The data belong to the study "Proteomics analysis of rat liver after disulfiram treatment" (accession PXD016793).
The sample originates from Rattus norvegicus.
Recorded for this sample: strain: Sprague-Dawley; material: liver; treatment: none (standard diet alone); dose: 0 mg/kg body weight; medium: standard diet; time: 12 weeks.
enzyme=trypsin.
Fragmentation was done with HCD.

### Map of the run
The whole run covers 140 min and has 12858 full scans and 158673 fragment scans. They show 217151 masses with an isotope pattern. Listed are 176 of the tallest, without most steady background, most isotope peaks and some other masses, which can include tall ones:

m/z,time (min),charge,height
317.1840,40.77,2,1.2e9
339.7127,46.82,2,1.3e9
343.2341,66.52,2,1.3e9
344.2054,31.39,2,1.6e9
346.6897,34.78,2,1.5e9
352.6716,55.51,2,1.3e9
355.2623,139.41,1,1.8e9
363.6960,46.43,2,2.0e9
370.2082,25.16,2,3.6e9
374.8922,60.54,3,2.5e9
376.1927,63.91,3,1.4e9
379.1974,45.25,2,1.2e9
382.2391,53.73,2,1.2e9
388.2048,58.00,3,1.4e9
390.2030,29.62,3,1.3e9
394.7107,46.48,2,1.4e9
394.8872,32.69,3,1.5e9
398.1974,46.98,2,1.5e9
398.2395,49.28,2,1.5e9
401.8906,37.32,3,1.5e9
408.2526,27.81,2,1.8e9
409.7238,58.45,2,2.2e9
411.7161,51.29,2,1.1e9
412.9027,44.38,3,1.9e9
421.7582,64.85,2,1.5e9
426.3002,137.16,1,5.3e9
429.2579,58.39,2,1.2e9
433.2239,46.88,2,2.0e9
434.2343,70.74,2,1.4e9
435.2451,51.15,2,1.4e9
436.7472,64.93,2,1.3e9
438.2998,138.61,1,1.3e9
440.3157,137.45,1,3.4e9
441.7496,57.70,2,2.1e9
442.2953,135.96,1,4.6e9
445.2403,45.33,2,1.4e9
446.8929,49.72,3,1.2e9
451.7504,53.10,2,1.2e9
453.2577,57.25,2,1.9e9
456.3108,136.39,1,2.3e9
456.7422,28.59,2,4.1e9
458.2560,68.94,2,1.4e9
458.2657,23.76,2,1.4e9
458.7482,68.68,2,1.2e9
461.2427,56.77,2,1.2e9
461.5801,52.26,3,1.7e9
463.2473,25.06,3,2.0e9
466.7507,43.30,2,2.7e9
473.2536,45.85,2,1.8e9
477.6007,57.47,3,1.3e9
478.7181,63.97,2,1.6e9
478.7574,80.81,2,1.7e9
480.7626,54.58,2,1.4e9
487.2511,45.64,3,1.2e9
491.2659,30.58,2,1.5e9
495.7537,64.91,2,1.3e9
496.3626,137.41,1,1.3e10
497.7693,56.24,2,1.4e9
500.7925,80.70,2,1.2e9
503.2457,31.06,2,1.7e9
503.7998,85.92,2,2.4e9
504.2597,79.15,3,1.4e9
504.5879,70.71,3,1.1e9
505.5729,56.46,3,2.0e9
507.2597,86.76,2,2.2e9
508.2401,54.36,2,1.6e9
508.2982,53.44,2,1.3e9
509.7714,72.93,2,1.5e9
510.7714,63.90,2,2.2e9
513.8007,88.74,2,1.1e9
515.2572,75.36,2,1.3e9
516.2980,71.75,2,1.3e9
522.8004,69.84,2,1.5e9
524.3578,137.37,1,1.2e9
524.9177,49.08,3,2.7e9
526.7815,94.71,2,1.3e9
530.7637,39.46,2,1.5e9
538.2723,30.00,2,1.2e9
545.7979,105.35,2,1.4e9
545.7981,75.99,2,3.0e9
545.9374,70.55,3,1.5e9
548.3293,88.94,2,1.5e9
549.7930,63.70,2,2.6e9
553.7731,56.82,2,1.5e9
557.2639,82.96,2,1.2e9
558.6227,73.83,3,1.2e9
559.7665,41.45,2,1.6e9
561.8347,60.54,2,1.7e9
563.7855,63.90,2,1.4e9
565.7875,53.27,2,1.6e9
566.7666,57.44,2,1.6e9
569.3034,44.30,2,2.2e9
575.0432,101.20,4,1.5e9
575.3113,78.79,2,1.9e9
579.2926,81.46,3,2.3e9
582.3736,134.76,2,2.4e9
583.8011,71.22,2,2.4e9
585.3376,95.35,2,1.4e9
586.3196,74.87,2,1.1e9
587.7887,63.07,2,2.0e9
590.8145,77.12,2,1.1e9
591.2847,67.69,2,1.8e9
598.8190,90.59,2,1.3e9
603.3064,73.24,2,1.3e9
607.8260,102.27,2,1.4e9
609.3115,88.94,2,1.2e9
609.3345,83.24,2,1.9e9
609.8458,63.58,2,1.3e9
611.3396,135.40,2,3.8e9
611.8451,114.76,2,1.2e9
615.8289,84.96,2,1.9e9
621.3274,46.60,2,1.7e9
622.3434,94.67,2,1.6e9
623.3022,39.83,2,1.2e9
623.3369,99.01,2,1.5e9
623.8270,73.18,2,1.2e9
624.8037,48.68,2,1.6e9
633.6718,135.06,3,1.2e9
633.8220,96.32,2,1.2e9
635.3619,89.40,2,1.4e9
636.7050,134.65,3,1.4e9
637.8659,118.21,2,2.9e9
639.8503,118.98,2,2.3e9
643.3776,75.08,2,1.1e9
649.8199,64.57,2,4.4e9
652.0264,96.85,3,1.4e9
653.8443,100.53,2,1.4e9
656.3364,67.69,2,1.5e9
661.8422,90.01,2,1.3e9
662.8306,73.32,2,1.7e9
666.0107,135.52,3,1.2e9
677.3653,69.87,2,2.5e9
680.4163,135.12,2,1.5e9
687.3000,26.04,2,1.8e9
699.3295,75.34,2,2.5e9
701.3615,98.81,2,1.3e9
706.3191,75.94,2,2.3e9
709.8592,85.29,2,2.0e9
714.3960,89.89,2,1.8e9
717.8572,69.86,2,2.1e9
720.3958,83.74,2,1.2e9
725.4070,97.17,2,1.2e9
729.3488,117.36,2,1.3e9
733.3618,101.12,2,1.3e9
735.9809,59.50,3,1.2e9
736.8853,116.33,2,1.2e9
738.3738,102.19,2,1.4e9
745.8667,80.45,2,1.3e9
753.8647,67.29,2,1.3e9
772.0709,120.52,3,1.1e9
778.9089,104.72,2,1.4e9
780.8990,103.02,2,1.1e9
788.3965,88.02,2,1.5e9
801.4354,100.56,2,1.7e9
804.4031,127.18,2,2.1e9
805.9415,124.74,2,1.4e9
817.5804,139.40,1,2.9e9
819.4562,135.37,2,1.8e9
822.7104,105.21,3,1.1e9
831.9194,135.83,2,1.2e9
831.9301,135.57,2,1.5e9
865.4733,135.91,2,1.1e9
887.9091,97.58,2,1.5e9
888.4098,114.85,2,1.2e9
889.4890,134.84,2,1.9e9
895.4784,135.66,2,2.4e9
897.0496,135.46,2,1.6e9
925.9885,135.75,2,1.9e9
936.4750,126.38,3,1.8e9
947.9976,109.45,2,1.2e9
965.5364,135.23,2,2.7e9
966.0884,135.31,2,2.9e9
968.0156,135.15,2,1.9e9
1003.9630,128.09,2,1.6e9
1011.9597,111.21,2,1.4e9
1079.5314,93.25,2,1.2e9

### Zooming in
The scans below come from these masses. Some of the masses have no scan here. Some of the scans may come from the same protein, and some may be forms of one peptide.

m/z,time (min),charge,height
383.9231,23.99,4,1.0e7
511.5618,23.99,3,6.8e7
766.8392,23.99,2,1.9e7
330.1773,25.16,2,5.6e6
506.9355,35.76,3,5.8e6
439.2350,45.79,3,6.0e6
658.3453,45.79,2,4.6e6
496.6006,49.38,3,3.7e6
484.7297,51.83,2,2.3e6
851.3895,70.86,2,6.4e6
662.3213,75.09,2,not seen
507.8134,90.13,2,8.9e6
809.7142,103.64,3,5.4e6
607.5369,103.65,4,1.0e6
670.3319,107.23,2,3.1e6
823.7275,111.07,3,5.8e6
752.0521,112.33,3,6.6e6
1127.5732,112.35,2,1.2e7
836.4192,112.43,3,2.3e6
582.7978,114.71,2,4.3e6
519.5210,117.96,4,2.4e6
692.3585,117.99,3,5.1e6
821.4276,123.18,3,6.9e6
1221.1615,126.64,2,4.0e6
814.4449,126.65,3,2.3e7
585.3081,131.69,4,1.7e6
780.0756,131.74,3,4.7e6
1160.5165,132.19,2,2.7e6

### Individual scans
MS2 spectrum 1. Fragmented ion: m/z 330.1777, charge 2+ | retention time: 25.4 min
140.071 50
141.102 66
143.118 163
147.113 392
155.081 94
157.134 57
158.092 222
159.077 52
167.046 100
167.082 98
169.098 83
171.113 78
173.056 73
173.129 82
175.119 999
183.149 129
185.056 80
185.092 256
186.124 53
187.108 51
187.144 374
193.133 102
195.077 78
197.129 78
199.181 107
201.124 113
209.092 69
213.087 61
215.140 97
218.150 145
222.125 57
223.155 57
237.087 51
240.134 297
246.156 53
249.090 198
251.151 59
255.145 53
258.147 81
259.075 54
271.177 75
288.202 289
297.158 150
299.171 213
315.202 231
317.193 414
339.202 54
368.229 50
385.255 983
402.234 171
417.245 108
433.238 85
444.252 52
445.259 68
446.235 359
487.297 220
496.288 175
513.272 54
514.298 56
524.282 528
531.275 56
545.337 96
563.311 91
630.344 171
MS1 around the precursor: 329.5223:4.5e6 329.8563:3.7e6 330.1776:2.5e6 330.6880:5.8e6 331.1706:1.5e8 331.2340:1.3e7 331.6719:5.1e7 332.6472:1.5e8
Peak assignments: y1 175.119, y2 246.156, y3 317.193, y5 487.297, b2 173.056, y1-17 158.092
Call: GDGIAAR (very likely)
From: 2-oxoisovalerate dehydrogenase subunit alpha, mitochondrial (Bckdha, P11960)

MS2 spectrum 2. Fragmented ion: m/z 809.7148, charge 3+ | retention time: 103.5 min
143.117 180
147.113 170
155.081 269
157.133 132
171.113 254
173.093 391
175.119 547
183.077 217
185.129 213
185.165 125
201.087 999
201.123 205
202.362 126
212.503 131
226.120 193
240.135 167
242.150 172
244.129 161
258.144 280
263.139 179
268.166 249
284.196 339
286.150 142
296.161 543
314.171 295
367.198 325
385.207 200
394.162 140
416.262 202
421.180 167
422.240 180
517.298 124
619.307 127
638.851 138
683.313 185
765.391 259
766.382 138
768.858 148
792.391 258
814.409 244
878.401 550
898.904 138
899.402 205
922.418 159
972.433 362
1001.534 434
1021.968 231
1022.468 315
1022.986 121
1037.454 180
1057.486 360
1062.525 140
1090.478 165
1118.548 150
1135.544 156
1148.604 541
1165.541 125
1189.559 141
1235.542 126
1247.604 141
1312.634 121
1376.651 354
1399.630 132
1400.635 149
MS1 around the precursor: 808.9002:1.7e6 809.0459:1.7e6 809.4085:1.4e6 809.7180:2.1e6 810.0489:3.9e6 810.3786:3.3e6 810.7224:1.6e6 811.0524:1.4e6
Peak assignments: y1 147.113, y3 422.240, y7 922.418, y8 1037.454, y9 1165.541, y12^2+ 768.858, y14^2+ 898.904, y15^2+ 972.433, y16^2+ 1021.968, y17^2+ 1057.486, b2 201.087, b3 314.171, b4 385.207, y2-17 258.144, b2-18 183.077, b3-18 296.161, b4-18 367.198, a2 173.093, internal-IAV 284.196, y14^2+ M+1 899.402, y16^2+ M+1 1022.468
Call: EAIAVFMEHSFKDENQEFQK (near certain)
From: RCG28487 (Gbp7, A6HW64)

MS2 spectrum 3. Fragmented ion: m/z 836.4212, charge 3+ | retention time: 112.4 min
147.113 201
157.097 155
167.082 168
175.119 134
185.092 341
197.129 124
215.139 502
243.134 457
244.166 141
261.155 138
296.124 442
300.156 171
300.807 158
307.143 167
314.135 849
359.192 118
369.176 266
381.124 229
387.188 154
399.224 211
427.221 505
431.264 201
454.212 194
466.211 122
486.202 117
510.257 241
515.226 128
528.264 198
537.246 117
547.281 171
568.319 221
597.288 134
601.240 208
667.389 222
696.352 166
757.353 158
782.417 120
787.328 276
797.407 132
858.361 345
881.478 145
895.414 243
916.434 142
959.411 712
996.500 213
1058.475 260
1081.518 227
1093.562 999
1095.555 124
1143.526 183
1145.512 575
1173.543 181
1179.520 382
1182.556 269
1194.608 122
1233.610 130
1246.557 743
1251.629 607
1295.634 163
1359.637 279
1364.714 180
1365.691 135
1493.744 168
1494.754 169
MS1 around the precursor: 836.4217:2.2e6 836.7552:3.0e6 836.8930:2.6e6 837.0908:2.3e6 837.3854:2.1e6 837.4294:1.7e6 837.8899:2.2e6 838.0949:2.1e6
Peak assignments: y1 147.113, y3 261.155, y5 431.264, y6 568.319, y7 667.389, y8 782.417, y9 881.478, y10 996.500, y11 1093.562, y11^2+ 547.281, y12 1194.608, y13 1251.629, y14 1364.714, y15 1493.744, b2 243.134, b3 300.156, b4 387.188, b11 1143.526, y13-18 1233.610, y22-18^2+ 1095.555, b4-18 369.176, b13-18 1295.634, a2 215.139, a4 359.192, internal-TPD-18 296.124, internal-TPD 314.135, internal-VEIG 399.224, internal-PC(cam)VE 486.202, y15 M+1 1494.754
Call: IEGSITGPC(cam)VEIGTPDVDVHGLGGK (near certain)
From: AHNAK nucleoprotein (Ahnak, A0ABK0LFP9)

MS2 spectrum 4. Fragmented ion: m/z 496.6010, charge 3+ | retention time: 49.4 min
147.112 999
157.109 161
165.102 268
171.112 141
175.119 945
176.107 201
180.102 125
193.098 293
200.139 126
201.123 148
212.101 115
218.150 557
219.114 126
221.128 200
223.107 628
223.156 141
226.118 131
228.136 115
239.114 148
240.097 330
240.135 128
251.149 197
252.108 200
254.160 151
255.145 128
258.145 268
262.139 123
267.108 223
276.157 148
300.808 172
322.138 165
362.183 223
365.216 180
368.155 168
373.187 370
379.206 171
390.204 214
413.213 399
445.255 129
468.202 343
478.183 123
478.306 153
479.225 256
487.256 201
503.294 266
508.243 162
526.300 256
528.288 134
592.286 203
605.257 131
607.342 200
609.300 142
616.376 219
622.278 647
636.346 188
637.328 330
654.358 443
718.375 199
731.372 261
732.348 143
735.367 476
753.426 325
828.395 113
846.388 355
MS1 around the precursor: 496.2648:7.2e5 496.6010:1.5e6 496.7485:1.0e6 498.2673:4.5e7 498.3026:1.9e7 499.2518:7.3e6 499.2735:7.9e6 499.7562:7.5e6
Peak assignments: y1 147.112, y2 276.157, y3 413.213, y4 526.300, y5 654.358, y6 753.426, b4 508.243, b5 622.278, b6 735.367, y2-18 258.145, y4-17^2+ 255.145, y5-18 636.346, y5-17 637.328, b5-17 605.257, a2 223.107
Call: SYKENIVQLHEK (near certain)
From: RCG28487 (Gbp7, A6HW64)

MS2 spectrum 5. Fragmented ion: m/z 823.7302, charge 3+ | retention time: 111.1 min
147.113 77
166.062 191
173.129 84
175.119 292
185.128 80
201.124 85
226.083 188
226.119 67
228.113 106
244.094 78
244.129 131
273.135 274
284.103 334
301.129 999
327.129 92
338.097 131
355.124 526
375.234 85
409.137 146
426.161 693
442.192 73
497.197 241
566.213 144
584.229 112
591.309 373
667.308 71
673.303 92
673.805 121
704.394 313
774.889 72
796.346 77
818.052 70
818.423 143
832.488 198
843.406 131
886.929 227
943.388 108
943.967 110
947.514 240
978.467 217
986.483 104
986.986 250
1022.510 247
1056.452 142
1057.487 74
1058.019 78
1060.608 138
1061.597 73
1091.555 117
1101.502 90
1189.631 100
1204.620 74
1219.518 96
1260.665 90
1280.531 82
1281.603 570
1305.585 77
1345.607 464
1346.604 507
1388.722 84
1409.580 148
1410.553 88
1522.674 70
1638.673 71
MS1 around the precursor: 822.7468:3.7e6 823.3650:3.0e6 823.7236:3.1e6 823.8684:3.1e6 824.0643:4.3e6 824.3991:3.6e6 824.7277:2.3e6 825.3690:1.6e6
Peak assignments: y1 175.119, y3 375.234, y5 591.309, y6 704.394, y7 832.488, y8 947.514, y9 1060.608, y10 1189.631, y11 1260.665, y12 1388.722, y13^2+ 774.889, y14^2+ 843.406, y15^2+ 886.929, y17^2+ 986.986, y18^2+ 1022.510, y19^2+ 1058.019, b2 226.083, b3 355.124, b4 426.161, b5 497.197, b6 584.229, b12 1280.531, b13 1409.580, b14 1522.674, y4-17^2+ 244.129, y17-17^2+ 978.467, b3-17 338.097, b4-17 409.137, b6-18 566.213, a3 327.129, prec-17^3+ 818.052, internal-SL-28 173.129, internal-SL 201.124, internal-NE 244.094
Call: (pyro)-QNEAASLSHC(cam)QAELDKLSESLR (near certain)
From: RCG28487 (Gbp7, A6HW64)

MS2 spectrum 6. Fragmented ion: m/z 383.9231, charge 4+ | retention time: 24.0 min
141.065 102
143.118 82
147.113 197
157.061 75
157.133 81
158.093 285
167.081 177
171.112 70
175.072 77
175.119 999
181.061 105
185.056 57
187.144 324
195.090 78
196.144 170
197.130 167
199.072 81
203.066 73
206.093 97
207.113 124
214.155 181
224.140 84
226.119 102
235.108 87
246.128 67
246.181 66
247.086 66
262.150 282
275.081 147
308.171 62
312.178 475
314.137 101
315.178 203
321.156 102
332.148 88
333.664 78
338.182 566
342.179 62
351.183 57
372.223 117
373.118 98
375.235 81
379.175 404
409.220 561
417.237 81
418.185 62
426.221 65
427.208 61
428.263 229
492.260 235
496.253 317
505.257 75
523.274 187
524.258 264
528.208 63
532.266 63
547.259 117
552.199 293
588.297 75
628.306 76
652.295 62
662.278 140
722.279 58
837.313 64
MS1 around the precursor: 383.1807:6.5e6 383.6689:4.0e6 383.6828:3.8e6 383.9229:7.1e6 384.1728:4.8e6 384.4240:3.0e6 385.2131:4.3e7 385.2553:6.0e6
Peak assignments: y1 175.119, y2 338.182, y3 409.220, y4 496.253, b2 171.112, b3 308.171, b5 532.266, b8^2+ 418.185, y1-17 158.093, y2-17 321.156, a2 143.118, internal-GHH 332.148
Call: IGHHSTSDDSSAYR (near certain)
From: 2-oxoisovalerate dehydrogenase subunit alpha, mitochondrial (Bckdha, P11960)

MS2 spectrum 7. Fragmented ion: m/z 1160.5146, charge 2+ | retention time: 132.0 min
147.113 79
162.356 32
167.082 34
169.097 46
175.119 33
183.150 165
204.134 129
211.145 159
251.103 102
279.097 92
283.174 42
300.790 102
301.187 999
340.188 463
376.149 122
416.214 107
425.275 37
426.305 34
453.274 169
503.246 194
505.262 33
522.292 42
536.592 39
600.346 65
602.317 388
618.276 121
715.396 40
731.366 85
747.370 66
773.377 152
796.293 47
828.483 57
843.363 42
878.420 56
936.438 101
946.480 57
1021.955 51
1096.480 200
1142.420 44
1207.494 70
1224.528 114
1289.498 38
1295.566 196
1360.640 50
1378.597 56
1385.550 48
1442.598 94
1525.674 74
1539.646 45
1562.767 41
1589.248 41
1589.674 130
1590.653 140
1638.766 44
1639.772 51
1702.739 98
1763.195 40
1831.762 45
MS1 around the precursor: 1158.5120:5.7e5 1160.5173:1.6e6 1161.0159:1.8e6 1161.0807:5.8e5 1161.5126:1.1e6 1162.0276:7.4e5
Peak assignments: y1 147.113, y2 204.134, y3 301.187, y4 416.214, y5 503.246, y6 602.317, y8 773.377, y9 936.438, y10 1096.480, y11 1224.528, y12 1295.566, y13 1442.598, y14 1589.674, y15 1702.739, b2 279.097, b3 376.149, b5 618.276, b6 731.366, b7 878.420, y3-18 283.174, y11-17 1207.494, y13-64 1378.597, y14-64 1525.674, y15-64 1638.766, y15-17^2+ 843.363, a2 251.103, internal-PL-28 183.150, internal-PL 211.145, internal-PLE 340.188, internal-PLELFM(ox) 747.370, y15-64 M+1 1639.772
Call: DYPLELFM(ox)AQC(cam)YGNVSDPGK (near certain)
From: 2-oxoisovalerate dehydrogenase subunit alpha, mitochondrial (Bckdha, P11960)

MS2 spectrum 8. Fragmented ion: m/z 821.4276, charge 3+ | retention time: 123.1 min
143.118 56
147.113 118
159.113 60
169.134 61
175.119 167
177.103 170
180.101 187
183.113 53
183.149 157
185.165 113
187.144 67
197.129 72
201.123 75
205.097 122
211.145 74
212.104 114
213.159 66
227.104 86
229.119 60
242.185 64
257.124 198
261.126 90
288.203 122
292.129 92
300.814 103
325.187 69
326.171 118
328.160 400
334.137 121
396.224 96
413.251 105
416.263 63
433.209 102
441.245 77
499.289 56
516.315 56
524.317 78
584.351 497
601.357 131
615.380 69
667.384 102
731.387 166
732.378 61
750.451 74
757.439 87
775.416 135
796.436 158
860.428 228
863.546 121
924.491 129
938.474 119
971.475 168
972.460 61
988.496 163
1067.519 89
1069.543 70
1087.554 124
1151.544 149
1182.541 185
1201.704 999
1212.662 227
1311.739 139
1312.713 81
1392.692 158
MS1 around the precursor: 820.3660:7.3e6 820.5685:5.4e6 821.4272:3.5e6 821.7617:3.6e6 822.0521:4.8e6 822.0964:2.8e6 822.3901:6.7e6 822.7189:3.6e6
Peak assignments: y1 175.119, y2 288.203, y3 416.263, y5 584.351, y6 731.387, y7 860.428, y8 988.496, y9 1151.544, b2 242.185, b7 750.451, b8 863.546, b11 1212.662, b12 1311.739, y6-64 667.384, y7-64 796.436, y8-64 924.491, y8-17 971.475, y9-64 1087.554
Call: LKPNPSLLFSDVYQEM(ox)PAQLR (near certain)
From: 2-oxoisovalerate dehydrogenase subunit alpha, mitochondrial (Bckdha, P11960)
Looks chimeric with: GFEVVYM(ox)TEPIDEYC(cam)VQQLK/3 at m/z 822.05, with y1 147.113, b2 205.097, b3 334.137, b4 433.209, y4 516.315, y5 615.380, y6 775.416, y7 938.474, y8 1067.519, y9 1182.541, y11 1392.692

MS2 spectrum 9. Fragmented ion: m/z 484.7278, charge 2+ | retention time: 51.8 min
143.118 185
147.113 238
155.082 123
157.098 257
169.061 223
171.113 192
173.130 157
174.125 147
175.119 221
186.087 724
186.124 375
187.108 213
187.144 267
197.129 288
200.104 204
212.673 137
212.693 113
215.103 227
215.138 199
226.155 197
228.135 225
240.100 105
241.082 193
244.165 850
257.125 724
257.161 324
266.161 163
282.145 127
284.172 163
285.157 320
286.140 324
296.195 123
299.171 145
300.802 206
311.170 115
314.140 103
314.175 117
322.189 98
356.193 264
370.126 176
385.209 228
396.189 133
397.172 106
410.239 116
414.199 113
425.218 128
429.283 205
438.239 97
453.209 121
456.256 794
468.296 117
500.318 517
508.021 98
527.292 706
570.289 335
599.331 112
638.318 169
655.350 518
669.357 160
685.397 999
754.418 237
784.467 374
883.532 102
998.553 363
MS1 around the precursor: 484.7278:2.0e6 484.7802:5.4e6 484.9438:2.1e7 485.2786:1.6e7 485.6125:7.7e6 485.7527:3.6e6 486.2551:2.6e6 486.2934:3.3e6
Peak assignments: y1 147.113, y2 284.172, y4 468.296, y5 599.331, b2 241.082, b3 370.126, y2-18 266.161
Call: (pyro)-QEEMLAHK (very likely)
From: RCG28487 (Gbp7, A6HW64)
Looks chimeric with: VGQAVDVVGQAGKPK/3 at m/z 484.94, with b2 157.098, y2 244.165, b3 285.157, b4 356.193, y4 429.283, y5 500.318, b6 570.289, b7 669.357, y7 685.397, y8 784.467, y9 883.532

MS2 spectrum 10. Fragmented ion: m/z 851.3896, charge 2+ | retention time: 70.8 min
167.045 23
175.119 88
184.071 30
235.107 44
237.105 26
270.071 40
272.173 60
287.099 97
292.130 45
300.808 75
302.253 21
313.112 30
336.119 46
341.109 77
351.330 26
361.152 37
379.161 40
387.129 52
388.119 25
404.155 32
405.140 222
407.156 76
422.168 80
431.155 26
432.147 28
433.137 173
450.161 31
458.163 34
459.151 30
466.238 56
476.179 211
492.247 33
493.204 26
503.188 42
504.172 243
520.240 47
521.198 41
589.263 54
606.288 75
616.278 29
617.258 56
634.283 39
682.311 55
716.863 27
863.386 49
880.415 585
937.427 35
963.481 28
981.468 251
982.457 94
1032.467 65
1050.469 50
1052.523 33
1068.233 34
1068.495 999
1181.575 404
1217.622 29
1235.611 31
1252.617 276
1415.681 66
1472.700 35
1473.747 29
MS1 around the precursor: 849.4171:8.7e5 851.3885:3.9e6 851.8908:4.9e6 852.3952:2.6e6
Peak assignments: y1 175.119, y3 466.238, y5 682.311, y7 880.415, y8 981.468, y9 1068.495, y10 1181.575, y11 1252.617, y12 1415.681, y13 1472.700, b3 287.099, b4 450.161, b5 521.198, b6 634.283, y7-17 863.386, b3-17 270.071, b4-18 432.147, b4-17 433.137, b5-18 503.188, b5-17 504.172, b6-18 616.278, b6-17 617.258, a4 422.168, a5 493.204, a6 606.288, internal-YA 235.107, internal-QY 292.130, internal-N(deam)GY 336.119, internal-N(deam)GYA 407.156
Call: NN(deam)GYAISTPTSEQYR (near certain)
From: 2-oxoisovalerate dehydrogenase subunit alpha, mitochondrial (Bckdha, P11960)

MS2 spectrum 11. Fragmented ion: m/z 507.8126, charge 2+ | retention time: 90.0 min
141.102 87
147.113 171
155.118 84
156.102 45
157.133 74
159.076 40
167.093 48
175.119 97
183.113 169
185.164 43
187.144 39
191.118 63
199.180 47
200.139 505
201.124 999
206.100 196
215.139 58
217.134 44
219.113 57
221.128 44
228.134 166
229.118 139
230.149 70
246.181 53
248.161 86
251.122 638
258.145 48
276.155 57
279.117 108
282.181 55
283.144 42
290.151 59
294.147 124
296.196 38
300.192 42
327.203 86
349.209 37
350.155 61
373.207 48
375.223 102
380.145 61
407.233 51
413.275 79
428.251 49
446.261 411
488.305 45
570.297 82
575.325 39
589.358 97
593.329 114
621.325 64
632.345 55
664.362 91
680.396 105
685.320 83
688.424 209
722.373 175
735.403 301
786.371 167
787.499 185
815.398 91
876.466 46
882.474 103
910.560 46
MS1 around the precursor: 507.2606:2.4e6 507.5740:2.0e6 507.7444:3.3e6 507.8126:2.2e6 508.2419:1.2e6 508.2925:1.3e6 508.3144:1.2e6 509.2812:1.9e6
Peak assignments: y1 147.113, y2 276.155, y3 375.223, y4 488.305, y5 589.358, y6 688.424, y7 787.499, b2 228.134, b3 327.203, y2-18 258.145, a2 200.139, internal-VVT-18 282.181, internal-VVT 300.192, internal-LVVT 413.275
Call: NLVVTIVEK (near certain)
From: RCG28487 (Gbp7, A6HW64)
Looks chimeric with: MFAAFPTTK/2 at m/z 507.26, with y2 248.161, b2 279.117, y3 349.209, b3 350.155, y4 446.261, y5 593.329, y6 664.362, y7 735.403, y8 882.474

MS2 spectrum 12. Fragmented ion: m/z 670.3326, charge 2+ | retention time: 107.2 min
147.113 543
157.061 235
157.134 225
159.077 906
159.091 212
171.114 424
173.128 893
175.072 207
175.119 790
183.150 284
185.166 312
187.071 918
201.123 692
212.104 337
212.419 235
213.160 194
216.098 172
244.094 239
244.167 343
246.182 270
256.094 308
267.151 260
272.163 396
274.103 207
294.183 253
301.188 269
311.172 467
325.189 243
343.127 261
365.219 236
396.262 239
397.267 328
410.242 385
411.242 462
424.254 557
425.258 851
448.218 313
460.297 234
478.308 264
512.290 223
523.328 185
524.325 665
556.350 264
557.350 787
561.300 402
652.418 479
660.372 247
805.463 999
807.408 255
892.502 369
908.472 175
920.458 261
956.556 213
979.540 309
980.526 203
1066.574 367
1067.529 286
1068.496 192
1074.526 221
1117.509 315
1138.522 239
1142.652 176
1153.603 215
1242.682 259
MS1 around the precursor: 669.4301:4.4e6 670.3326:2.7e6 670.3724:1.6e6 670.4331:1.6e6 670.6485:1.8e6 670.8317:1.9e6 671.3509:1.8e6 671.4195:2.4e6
Peak assignments: y1 147.113, y2 294.183, y3 365.219, y4 478.308, y7 805.463, y8 892.502, y9 979.540, y10 1066.574, y11 1153.603, b2 187.071, b3 274.103, y4-18 460.297, b3-18 256.094, b4-18 343.127, a2 159.077, internal-PVMLA 512.290
Call: DASSSSPVMLAFK (near certain)
From: Translin-associated protein X (Tsnax, Q9JHB5)

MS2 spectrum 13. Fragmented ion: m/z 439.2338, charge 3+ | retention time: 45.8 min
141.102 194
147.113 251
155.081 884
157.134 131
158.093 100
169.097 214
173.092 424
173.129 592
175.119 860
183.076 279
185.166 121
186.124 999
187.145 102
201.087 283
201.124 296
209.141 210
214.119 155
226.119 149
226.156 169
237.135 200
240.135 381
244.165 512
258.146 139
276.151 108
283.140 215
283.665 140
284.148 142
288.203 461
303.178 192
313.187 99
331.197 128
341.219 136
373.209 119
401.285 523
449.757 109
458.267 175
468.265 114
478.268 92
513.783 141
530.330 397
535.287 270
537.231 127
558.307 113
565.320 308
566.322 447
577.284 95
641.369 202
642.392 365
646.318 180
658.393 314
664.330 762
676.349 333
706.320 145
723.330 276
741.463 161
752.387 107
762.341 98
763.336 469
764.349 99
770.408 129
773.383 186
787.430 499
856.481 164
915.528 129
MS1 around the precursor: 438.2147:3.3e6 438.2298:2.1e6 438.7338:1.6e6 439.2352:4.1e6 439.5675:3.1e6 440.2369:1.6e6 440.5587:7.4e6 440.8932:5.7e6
Peak assignments: y1 175.119, y2 288.203, y3 401.285, y4 530.330, y5 658.393, y6 787.430, y7 915.528, y7^2+ 458.267, y9^2+ 558.307, b2 201.087, y1-17 158.093, y6-17 770.408, y7-17^2+ 449.757, y8-18^2+ 513.783, b2-18 183.076, a2 173.092
Call: EAAEKEQELLR (near certain)
From: RCG28487 (Gbp7, A6HW64)

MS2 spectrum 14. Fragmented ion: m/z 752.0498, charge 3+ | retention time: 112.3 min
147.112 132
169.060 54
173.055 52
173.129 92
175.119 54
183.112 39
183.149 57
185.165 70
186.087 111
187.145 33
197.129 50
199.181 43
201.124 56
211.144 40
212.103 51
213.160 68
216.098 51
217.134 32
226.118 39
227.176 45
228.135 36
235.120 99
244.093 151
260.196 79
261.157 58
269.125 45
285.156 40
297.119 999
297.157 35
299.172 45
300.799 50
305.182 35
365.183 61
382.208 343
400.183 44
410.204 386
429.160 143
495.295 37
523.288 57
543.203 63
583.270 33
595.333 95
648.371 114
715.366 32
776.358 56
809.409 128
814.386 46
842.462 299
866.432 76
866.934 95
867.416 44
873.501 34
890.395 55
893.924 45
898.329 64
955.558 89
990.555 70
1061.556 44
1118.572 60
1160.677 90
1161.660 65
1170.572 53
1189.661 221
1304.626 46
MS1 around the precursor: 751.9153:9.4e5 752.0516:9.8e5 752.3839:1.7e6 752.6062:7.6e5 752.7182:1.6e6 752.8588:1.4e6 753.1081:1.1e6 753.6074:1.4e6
Peak assignments: y1 147.112, y2 260.196, y7 842.462, y10 1189.661, y10^2+ 595.333, y14^2+ 809.409, y15^2+ 866.432, b2 169.060, b3 297.119, b4 410.204, b5 523.288, a3 269.125, a4 382.208, a5 495.295, internal-LP-28 183.149, internal-VL-28 185.165, internal-GQ 186.087, internal-II-28 199.181, internal-LP 211.144, internal-NP 212.103, internal-VL 213.160, internal-PQ 226.118, internal-II 227.176, internal-IN 228.135, internal-PH 235.120, internal-GQI 299.172, internal-PSED 429.160, internal-PQEEV 583.270, y15^2+ M+1 866.934
Call: (pyro)-QGQIINPSEDPHLPQEEVLK (near certain)
From: 2-oxoisovalerate dehydrogenase subunit alpha, mitochondrial (Bckdha, P11960)

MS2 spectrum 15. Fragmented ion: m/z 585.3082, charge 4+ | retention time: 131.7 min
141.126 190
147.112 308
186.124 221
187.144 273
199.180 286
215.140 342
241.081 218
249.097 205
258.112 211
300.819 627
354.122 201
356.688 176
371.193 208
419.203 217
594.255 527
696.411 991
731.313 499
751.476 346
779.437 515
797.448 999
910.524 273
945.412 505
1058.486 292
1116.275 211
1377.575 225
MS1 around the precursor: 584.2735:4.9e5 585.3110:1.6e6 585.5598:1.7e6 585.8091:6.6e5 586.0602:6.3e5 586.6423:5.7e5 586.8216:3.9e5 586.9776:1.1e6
Peak assignments: y1 147.112, y5 594.255, y6 731.313, y8 945.412, y9 1058.486, b6 696.411, b7 797.448, b8 910.524, b7-18 779.437, internal-TL-28 187.144, internal-TL 215.140, internal-LQE 371.193
Call: LRLPTDTLQELLDVHSAC(cam)EK (very likely)
From: RCG28487 (Gbp7, A6HW64)

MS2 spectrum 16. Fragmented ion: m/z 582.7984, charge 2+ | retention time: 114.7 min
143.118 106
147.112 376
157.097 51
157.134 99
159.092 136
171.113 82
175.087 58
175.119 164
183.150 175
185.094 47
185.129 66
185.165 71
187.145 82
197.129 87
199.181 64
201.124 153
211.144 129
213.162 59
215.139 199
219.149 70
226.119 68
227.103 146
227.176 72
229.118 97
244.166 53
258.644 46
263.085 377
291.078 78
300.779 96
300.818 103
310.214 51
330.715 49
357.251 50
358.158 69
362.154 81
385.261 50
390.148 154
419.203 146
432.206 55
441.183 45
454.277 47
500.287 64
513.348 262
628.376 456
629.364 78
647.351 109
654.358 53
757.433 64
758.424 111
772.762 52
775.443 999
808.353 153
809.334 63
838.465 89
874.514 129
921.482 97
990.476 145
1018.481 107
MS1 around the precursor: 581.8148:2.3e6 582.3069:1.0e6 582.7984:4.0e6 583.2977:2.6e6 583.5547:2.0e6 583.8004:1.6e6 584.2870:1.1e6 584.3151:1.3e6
Peak assignments: y1 147.112, y3 357.251, y4 513.348, y5 628.376, y6 775.443, y7 874.514, b2 291.078, b3 390.148, b6 808.353, b8 1018.481, y6-18 757.433, y6-17 758.424, a2 263.085, a3 362.154, internal-PI-28 183.150, internal-PI 211.144, internal-FDR 419.203
Call: C(pyrocam)FVFDRPIK (likely)
From: RCG28487 (Gbp7, A6HW64), if the peptide is right

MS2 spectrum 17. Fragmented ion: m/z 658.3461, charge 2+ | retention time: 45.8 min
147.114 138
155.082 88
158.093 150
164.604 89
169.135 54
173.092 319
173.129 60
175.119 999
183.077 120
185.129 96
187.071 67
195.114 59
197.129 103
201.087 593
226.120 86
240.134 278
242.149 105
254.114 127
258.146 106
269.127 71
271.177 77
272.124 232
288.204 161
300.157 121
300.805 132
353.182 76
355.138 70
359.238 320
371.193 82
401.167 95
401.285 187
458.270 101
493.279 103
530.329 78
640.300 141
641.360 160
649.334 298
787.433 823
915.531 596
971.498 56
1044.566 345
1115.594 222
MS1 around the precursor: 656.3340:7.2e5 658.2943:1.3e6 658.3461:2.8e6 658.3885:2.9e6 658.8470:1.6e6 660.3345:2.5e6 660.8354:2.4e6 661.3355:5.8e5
The same neutral mass as scan 13, in a different charge state and at about the same time. Recurring here: that scan's b2, y1, y2, y3, y4, y6, y7 and y7^2+.
Peak assignments: y1 175.119, y2 288.204, y3 401.285, y4 530.329, y6 787.433, y7 915.531, y7^2+ 458.270, y8 1044.566, y9 1115.594, b2 201.087, b3 272.124, b4 401.167, y1-17 158.093, y2-17 271.177, y5-17 641.360, b2-18 183.077, b3-18 254.114, b6-18 640.300, a2 173.092, prec-18^2+ 649.334, internal-EK-18 240.134, internal-EK 258.146, internal-QEL-18 353.182, internal-QEL 371.193
Call: EAAEKEQELLR (near certain)
From: RCG28487 (Gbp7, A6HW64)

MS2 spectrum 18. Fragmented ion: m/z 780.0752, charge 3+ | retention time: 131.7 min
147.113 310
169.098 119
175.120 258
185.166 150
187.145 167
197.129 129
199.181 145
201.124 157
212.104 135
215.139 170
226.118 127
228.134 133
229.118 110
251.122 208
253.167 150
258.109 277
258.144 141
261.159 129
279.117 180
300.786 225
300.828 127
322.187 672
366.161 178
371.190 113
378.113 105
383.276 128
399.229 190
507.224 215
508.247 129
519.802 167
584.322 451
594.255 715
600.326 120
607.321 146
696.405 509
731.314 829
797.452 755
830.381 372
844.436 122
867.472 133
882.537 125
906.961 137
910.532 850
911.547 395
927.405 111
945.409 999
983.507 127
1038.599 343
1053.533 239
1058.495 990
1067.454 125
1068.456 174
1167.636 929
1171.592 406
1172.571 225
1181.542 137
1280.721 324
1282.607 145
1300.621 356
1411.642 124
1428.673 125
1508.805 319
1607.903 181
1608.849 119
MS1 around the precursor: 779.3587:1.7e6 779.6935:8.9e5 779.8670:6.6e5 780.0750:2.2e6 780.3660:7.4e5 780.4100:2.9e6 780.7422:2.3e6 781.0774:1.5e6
Same neutral mass as scan 15, at another charge and at about the same time. The peaks in common include scan 15's b6, b7, b8, y1, y5, y6, y8 and y9.
Peak assignments: y1 147.113, y4 507.224, y5 594.255, y6 731.314, y6^2+ 366.161, y7 830.381, y8 945.409, y9 1058.495, y11 1300.621, y12 1428.673, b3 383.276, b6 696.405, b7 797.452, b7^2+ 399.229, b8 910.532, b9 1038.599, b9^2+ 519.802, b10 1167.636, b10^2+ 584.322, b11 1280.721, b14 1607.903, y2-18 258.144, y8-18 927.405, y11-18 1282.607, y12-17 1411.642, b2-17 253.167, a8 882.537, internal-TL-28 187.145, internal-TL-18 197.129, internal-LD-28 201.124, internal-TL 215.139, internal-LD 229.118, internal-QE 258.109, internal-LQE 371.190
Call: LRLPTDTLQELLDVHSAC(cam)EK (near certain)
From: RCG28487 (Gbp7, A6HW64)

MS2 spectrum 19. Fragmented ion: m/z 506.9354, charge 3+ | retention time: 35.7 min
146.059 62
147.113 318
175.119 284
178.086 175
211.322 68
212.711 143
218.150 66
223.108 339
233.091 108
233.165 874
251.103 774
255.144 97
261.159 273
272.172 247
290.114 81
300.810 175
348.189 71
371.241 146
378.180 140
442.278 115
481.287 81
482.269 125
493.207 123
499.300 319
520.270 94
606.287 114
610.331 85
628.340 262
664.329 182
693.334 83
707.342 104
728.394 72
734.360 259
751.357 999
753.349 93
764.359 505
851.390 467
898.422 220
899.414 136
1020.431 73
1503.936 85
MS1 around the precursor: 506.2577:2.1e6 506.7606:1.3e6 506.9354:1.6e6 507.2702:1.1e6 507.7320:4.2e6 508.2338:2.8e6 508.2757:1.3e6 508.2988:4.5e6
Peak assignments: y1 175.119, y2 272.172, y3 371.241, y4 499.300, y5 628.340, b6 728.394, y2-17 255.144, y4-18 481.287, y4-17 482.269, y5-18 610.331, b11-17^2+ 664.329
Call: KKVEQDYEQVPR (near certain)
From: RCG28487 (Gbp7, A6HW64)
Looks chimeric with: YSGTLDC(cam)AK/2 at m/z 507.73, with y1 147.113, y2 218.150, b2 251.103, y3 378.180, y4 493.207, y6 707.342, y7 764.359, y8 851.390

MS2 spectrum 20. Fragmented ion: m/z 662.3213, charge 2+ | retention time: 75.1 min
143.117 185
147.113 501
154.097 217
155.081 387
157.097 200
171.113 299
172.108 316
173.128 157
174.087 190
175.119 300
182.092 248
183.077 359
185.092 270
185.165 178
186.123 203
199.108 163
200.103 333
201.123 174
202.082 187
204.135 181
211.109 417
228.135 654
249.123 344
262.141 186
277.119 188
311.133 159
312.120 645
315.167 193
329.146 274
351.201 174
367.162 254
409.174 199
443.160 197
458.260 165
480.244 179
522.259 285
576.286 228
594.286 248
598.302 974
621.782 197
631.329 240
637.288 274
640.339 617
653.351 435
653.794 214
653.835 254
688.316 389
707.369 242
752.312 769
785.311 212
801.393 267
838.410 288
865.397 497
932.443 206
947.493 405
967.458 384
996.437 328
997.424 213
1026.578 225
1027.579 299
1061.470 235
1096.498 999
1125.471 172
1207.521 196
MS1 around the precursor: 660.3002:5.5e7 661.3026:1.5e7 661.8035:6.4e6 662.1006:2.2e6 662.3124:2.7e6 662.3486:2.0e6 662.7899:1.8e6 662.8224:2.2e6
Peak assignments: y1 147.113, y3 351.201, y4 480.244, y5 594.286, y6 707.369, y7 838.410, y8 967.458, y9 1096.498, b2 228.135, y10-17 1207.521, b2-17 211.109, prec-17^2+ 653.794
Call: VQEEMLNEGFK (very likely)
From: RCG28487 (Gbp7, A6HW64)
Looks chimeric with: QAEMLDDLM(ox)DK/2 at m/z 662.79, with b2 200.103, y2 262.141, b3 329.146, y3 409.174, y4 522.259, y5 637.288, y6 752.312, y7 865.397, y8 996.437, y9 1125.471

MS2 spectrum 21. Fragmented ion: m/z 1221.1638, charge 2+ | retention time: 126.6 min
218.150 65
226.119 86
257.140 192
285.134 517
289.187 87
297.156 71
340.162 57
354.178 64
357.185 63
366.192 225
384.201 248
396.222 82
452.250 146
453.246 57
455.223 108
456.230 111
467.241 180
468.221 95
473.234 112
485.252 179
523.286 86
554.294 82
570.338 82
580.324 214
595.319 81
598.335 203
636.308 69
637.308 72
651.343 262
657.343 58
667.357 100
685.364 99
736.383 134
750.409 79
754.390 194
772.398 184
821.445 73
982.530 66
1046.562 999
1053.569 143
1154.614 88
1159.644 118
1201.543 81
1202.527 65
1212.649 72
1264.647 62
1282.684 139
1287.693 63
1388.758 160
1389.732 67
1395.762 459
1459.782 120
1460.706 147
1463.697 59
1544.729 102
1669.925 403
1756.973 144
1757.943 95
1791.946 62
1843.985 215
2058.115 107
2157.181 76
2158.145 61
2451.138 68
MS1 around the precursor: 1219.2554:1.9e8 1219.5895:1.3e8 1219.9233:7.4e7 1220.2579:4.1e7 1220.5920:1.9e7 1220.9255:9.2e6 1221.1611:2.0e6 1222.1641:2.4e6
Peak assignments: y2 218.150, y3 289.187, y4 452.250, y5 523.286, y7 651.343, y8 750.409, y9 821.445, y11 1046.562, y12 1159.644, y12^2+ 580.324, y13 1287.693, y14 1388.758, y15 1459.782, y17 1669.925, y18 1756.973, y19 1843.985, y21 2058.115, y22 2157.181, b2 285.134, b3 384.201, b4 485.252, b5 598.335, b6 685.364, b7 772.398, b9 982.530, b10 1053.569, b11 1154.614, b12 1282.684, b13 1395.762, b3-18 366.192, b4-18 467.241, b6-18 667.357, b7-18 754.390, b12-18 1264.647, a2 257.140, a5 570.338, prec-17^2+ 1212.649, internal-PQ 226.119, internal-PQA 297.156, internal-PQAV 396.222, internal-PQAVG 453.246
Call: HFVTISSPLATQIPQAVGAAYAAK (near certain)
From: 2-oxoisovalerate dehydrogenase subunit alpha, mitochondrial (Bckdha, P11960)

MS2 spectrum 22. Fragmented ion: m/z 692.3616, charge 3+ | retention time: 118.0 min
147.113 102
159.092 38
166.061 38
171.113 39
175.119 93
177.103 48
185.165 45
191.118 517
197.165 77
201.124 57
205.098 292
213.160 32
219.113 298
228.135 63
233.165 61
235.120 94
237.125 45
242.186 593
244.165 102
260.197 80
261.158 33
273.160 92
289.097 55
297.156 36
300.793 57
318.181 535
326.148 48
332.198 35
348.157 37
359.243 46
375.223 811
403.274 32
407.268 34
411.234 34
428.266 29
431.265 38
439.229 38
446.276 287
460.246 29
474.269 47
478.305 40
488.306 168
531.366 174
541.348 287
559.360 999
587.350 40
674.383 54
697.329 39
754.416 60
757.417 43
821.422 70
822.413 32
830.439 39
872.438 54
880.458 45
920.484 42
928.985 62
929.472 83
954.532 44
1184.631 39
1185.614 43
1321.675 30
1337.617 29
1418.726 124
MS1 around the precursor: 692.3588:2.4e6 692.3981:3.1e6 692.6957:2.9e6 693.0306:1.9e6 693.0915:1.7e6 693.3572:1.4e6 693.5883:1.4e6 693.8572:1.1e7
Peak assignments: y1 147.113, y2 260.197, y3 407.268, y4 478.305, y6 754.416, y8 954.532, y10 1184.631, y12 1418.726, y15^2+ 872.438, y16^2+ 928.985, b2 219.113, b3 332.198, b12 1321.675, y2-18 242.186, y16-17^2+ 920.484, a2 191.118, internal-STH 326.148, internal-FEA 348.157, internal-LSTH 439.229
Call: AFLSTHPHTETVFEAFLK (near certain)
From: non-specific serine/threonine protein kinase (Tp53rka, A6JXF6)

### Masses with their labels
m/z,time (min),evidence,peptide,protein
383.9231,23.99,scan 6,IGHHSTSDDSSAYR,Bckdha
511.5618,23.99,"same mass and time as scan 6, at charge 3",IGHHSTSDDSSAYR,Bckdha
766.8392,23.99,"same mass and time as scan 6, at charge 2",IGHHSTSDDSSAYR,Bckdha
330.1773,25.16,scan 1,GDGIAAR,Bckdha
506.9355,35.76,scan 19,KKVEQDYEQVPR,Gbp7
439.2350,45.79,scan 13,EAAEKEQELLR,Gbp7
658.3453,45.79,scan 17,EAAEKEQELLR,Gbp7
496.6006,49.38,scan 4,SYKENIVQLHEK,Gbp7
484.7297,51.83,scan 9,(pyro)-QEEMLAHK,Gbp7
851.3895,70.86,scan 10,NN(deam)GYAISTPTSEQYR,Bckdha
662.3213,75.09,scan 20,VQEEMLNEGFK,Gbp7
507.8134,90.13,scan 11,NLVVTIVEK,Gbp7
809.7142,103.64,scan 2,EAIAVFMEHSFKDENQEFQK,Gbp7
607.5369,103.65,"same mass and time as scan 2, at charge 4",EAIAVFMEHSFKDENQEFQK,Gbp7
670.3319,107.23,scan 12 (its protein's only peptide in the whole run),DASSSSPVMLAFK,Tsnax (rests on one peptide)
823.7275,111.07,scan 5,(pyro)-QNEAASLSHC(cam)QAELDKLSESLR,Gbp7
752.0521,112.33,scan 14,(pyro)-QGQIINPSEDPHLPQEEVLK,Bckdha
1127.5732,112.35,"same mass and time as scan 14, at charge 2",(pyro)-QGQIINPSEDPHLPQEEVLK,Bckdha
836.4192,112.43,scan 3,IEGSITGPC(cam)VEIGTPDVDVHGLGGK,Ahnak
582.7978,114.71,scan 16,C(pyrocam)FVFDRPIK (uncertain),"Gbp7, if the peptide is right"
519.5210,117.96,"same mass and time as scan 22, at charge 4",AFLSTHPHTETVFEAFLK,Tp53rka
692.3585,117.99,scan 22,AFLSTHPHTETVFEAFLK,Tp53rka
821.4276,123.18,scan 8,LKPNPSLLFSDVYQEM(ox)PAQLR,Bckdha
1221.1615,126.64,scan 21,HFVTISSPLATQIPQAVGAAYAAK,Bckdha
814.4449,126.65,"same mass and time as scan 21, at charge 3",HFVTISSPLATQIPQAVGAAYAAK,Bckdha
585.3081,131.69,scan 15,LRLPTDTLQELLDVHSAC(cam)EK,Gbp7
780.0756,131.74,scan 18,LRLPTDTLQELLDVHSAC(cam)EK,Gbp7
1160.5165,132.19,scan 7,DYPLELFM(ox)AQC(cam)YGNVSDPGK,Bckdha

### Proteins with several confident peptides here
- Scans 1, 6, 7, 8, 10, 14 and 21: 7 peptides of 2-oxoisovalerate dehydrogenase subunit alpha, mitochondrial (Bckdha, P11960). These scans cover residues 81-100, 164-183, 197-220, 262-283, 329-342 and 397-417 of its 441 residues.
- Scans 2, 4, 5, 9, 11, 13, 15, 17, 18, 19 and 20: 9 peptides of RCG28487 (Gbp7, A6HW64). These scans cover residues 342-390, 397-418, 440-451, 496-506, 522-533, 545-552 and 555-565 of its 627 residues. Scan 16 may belong here too.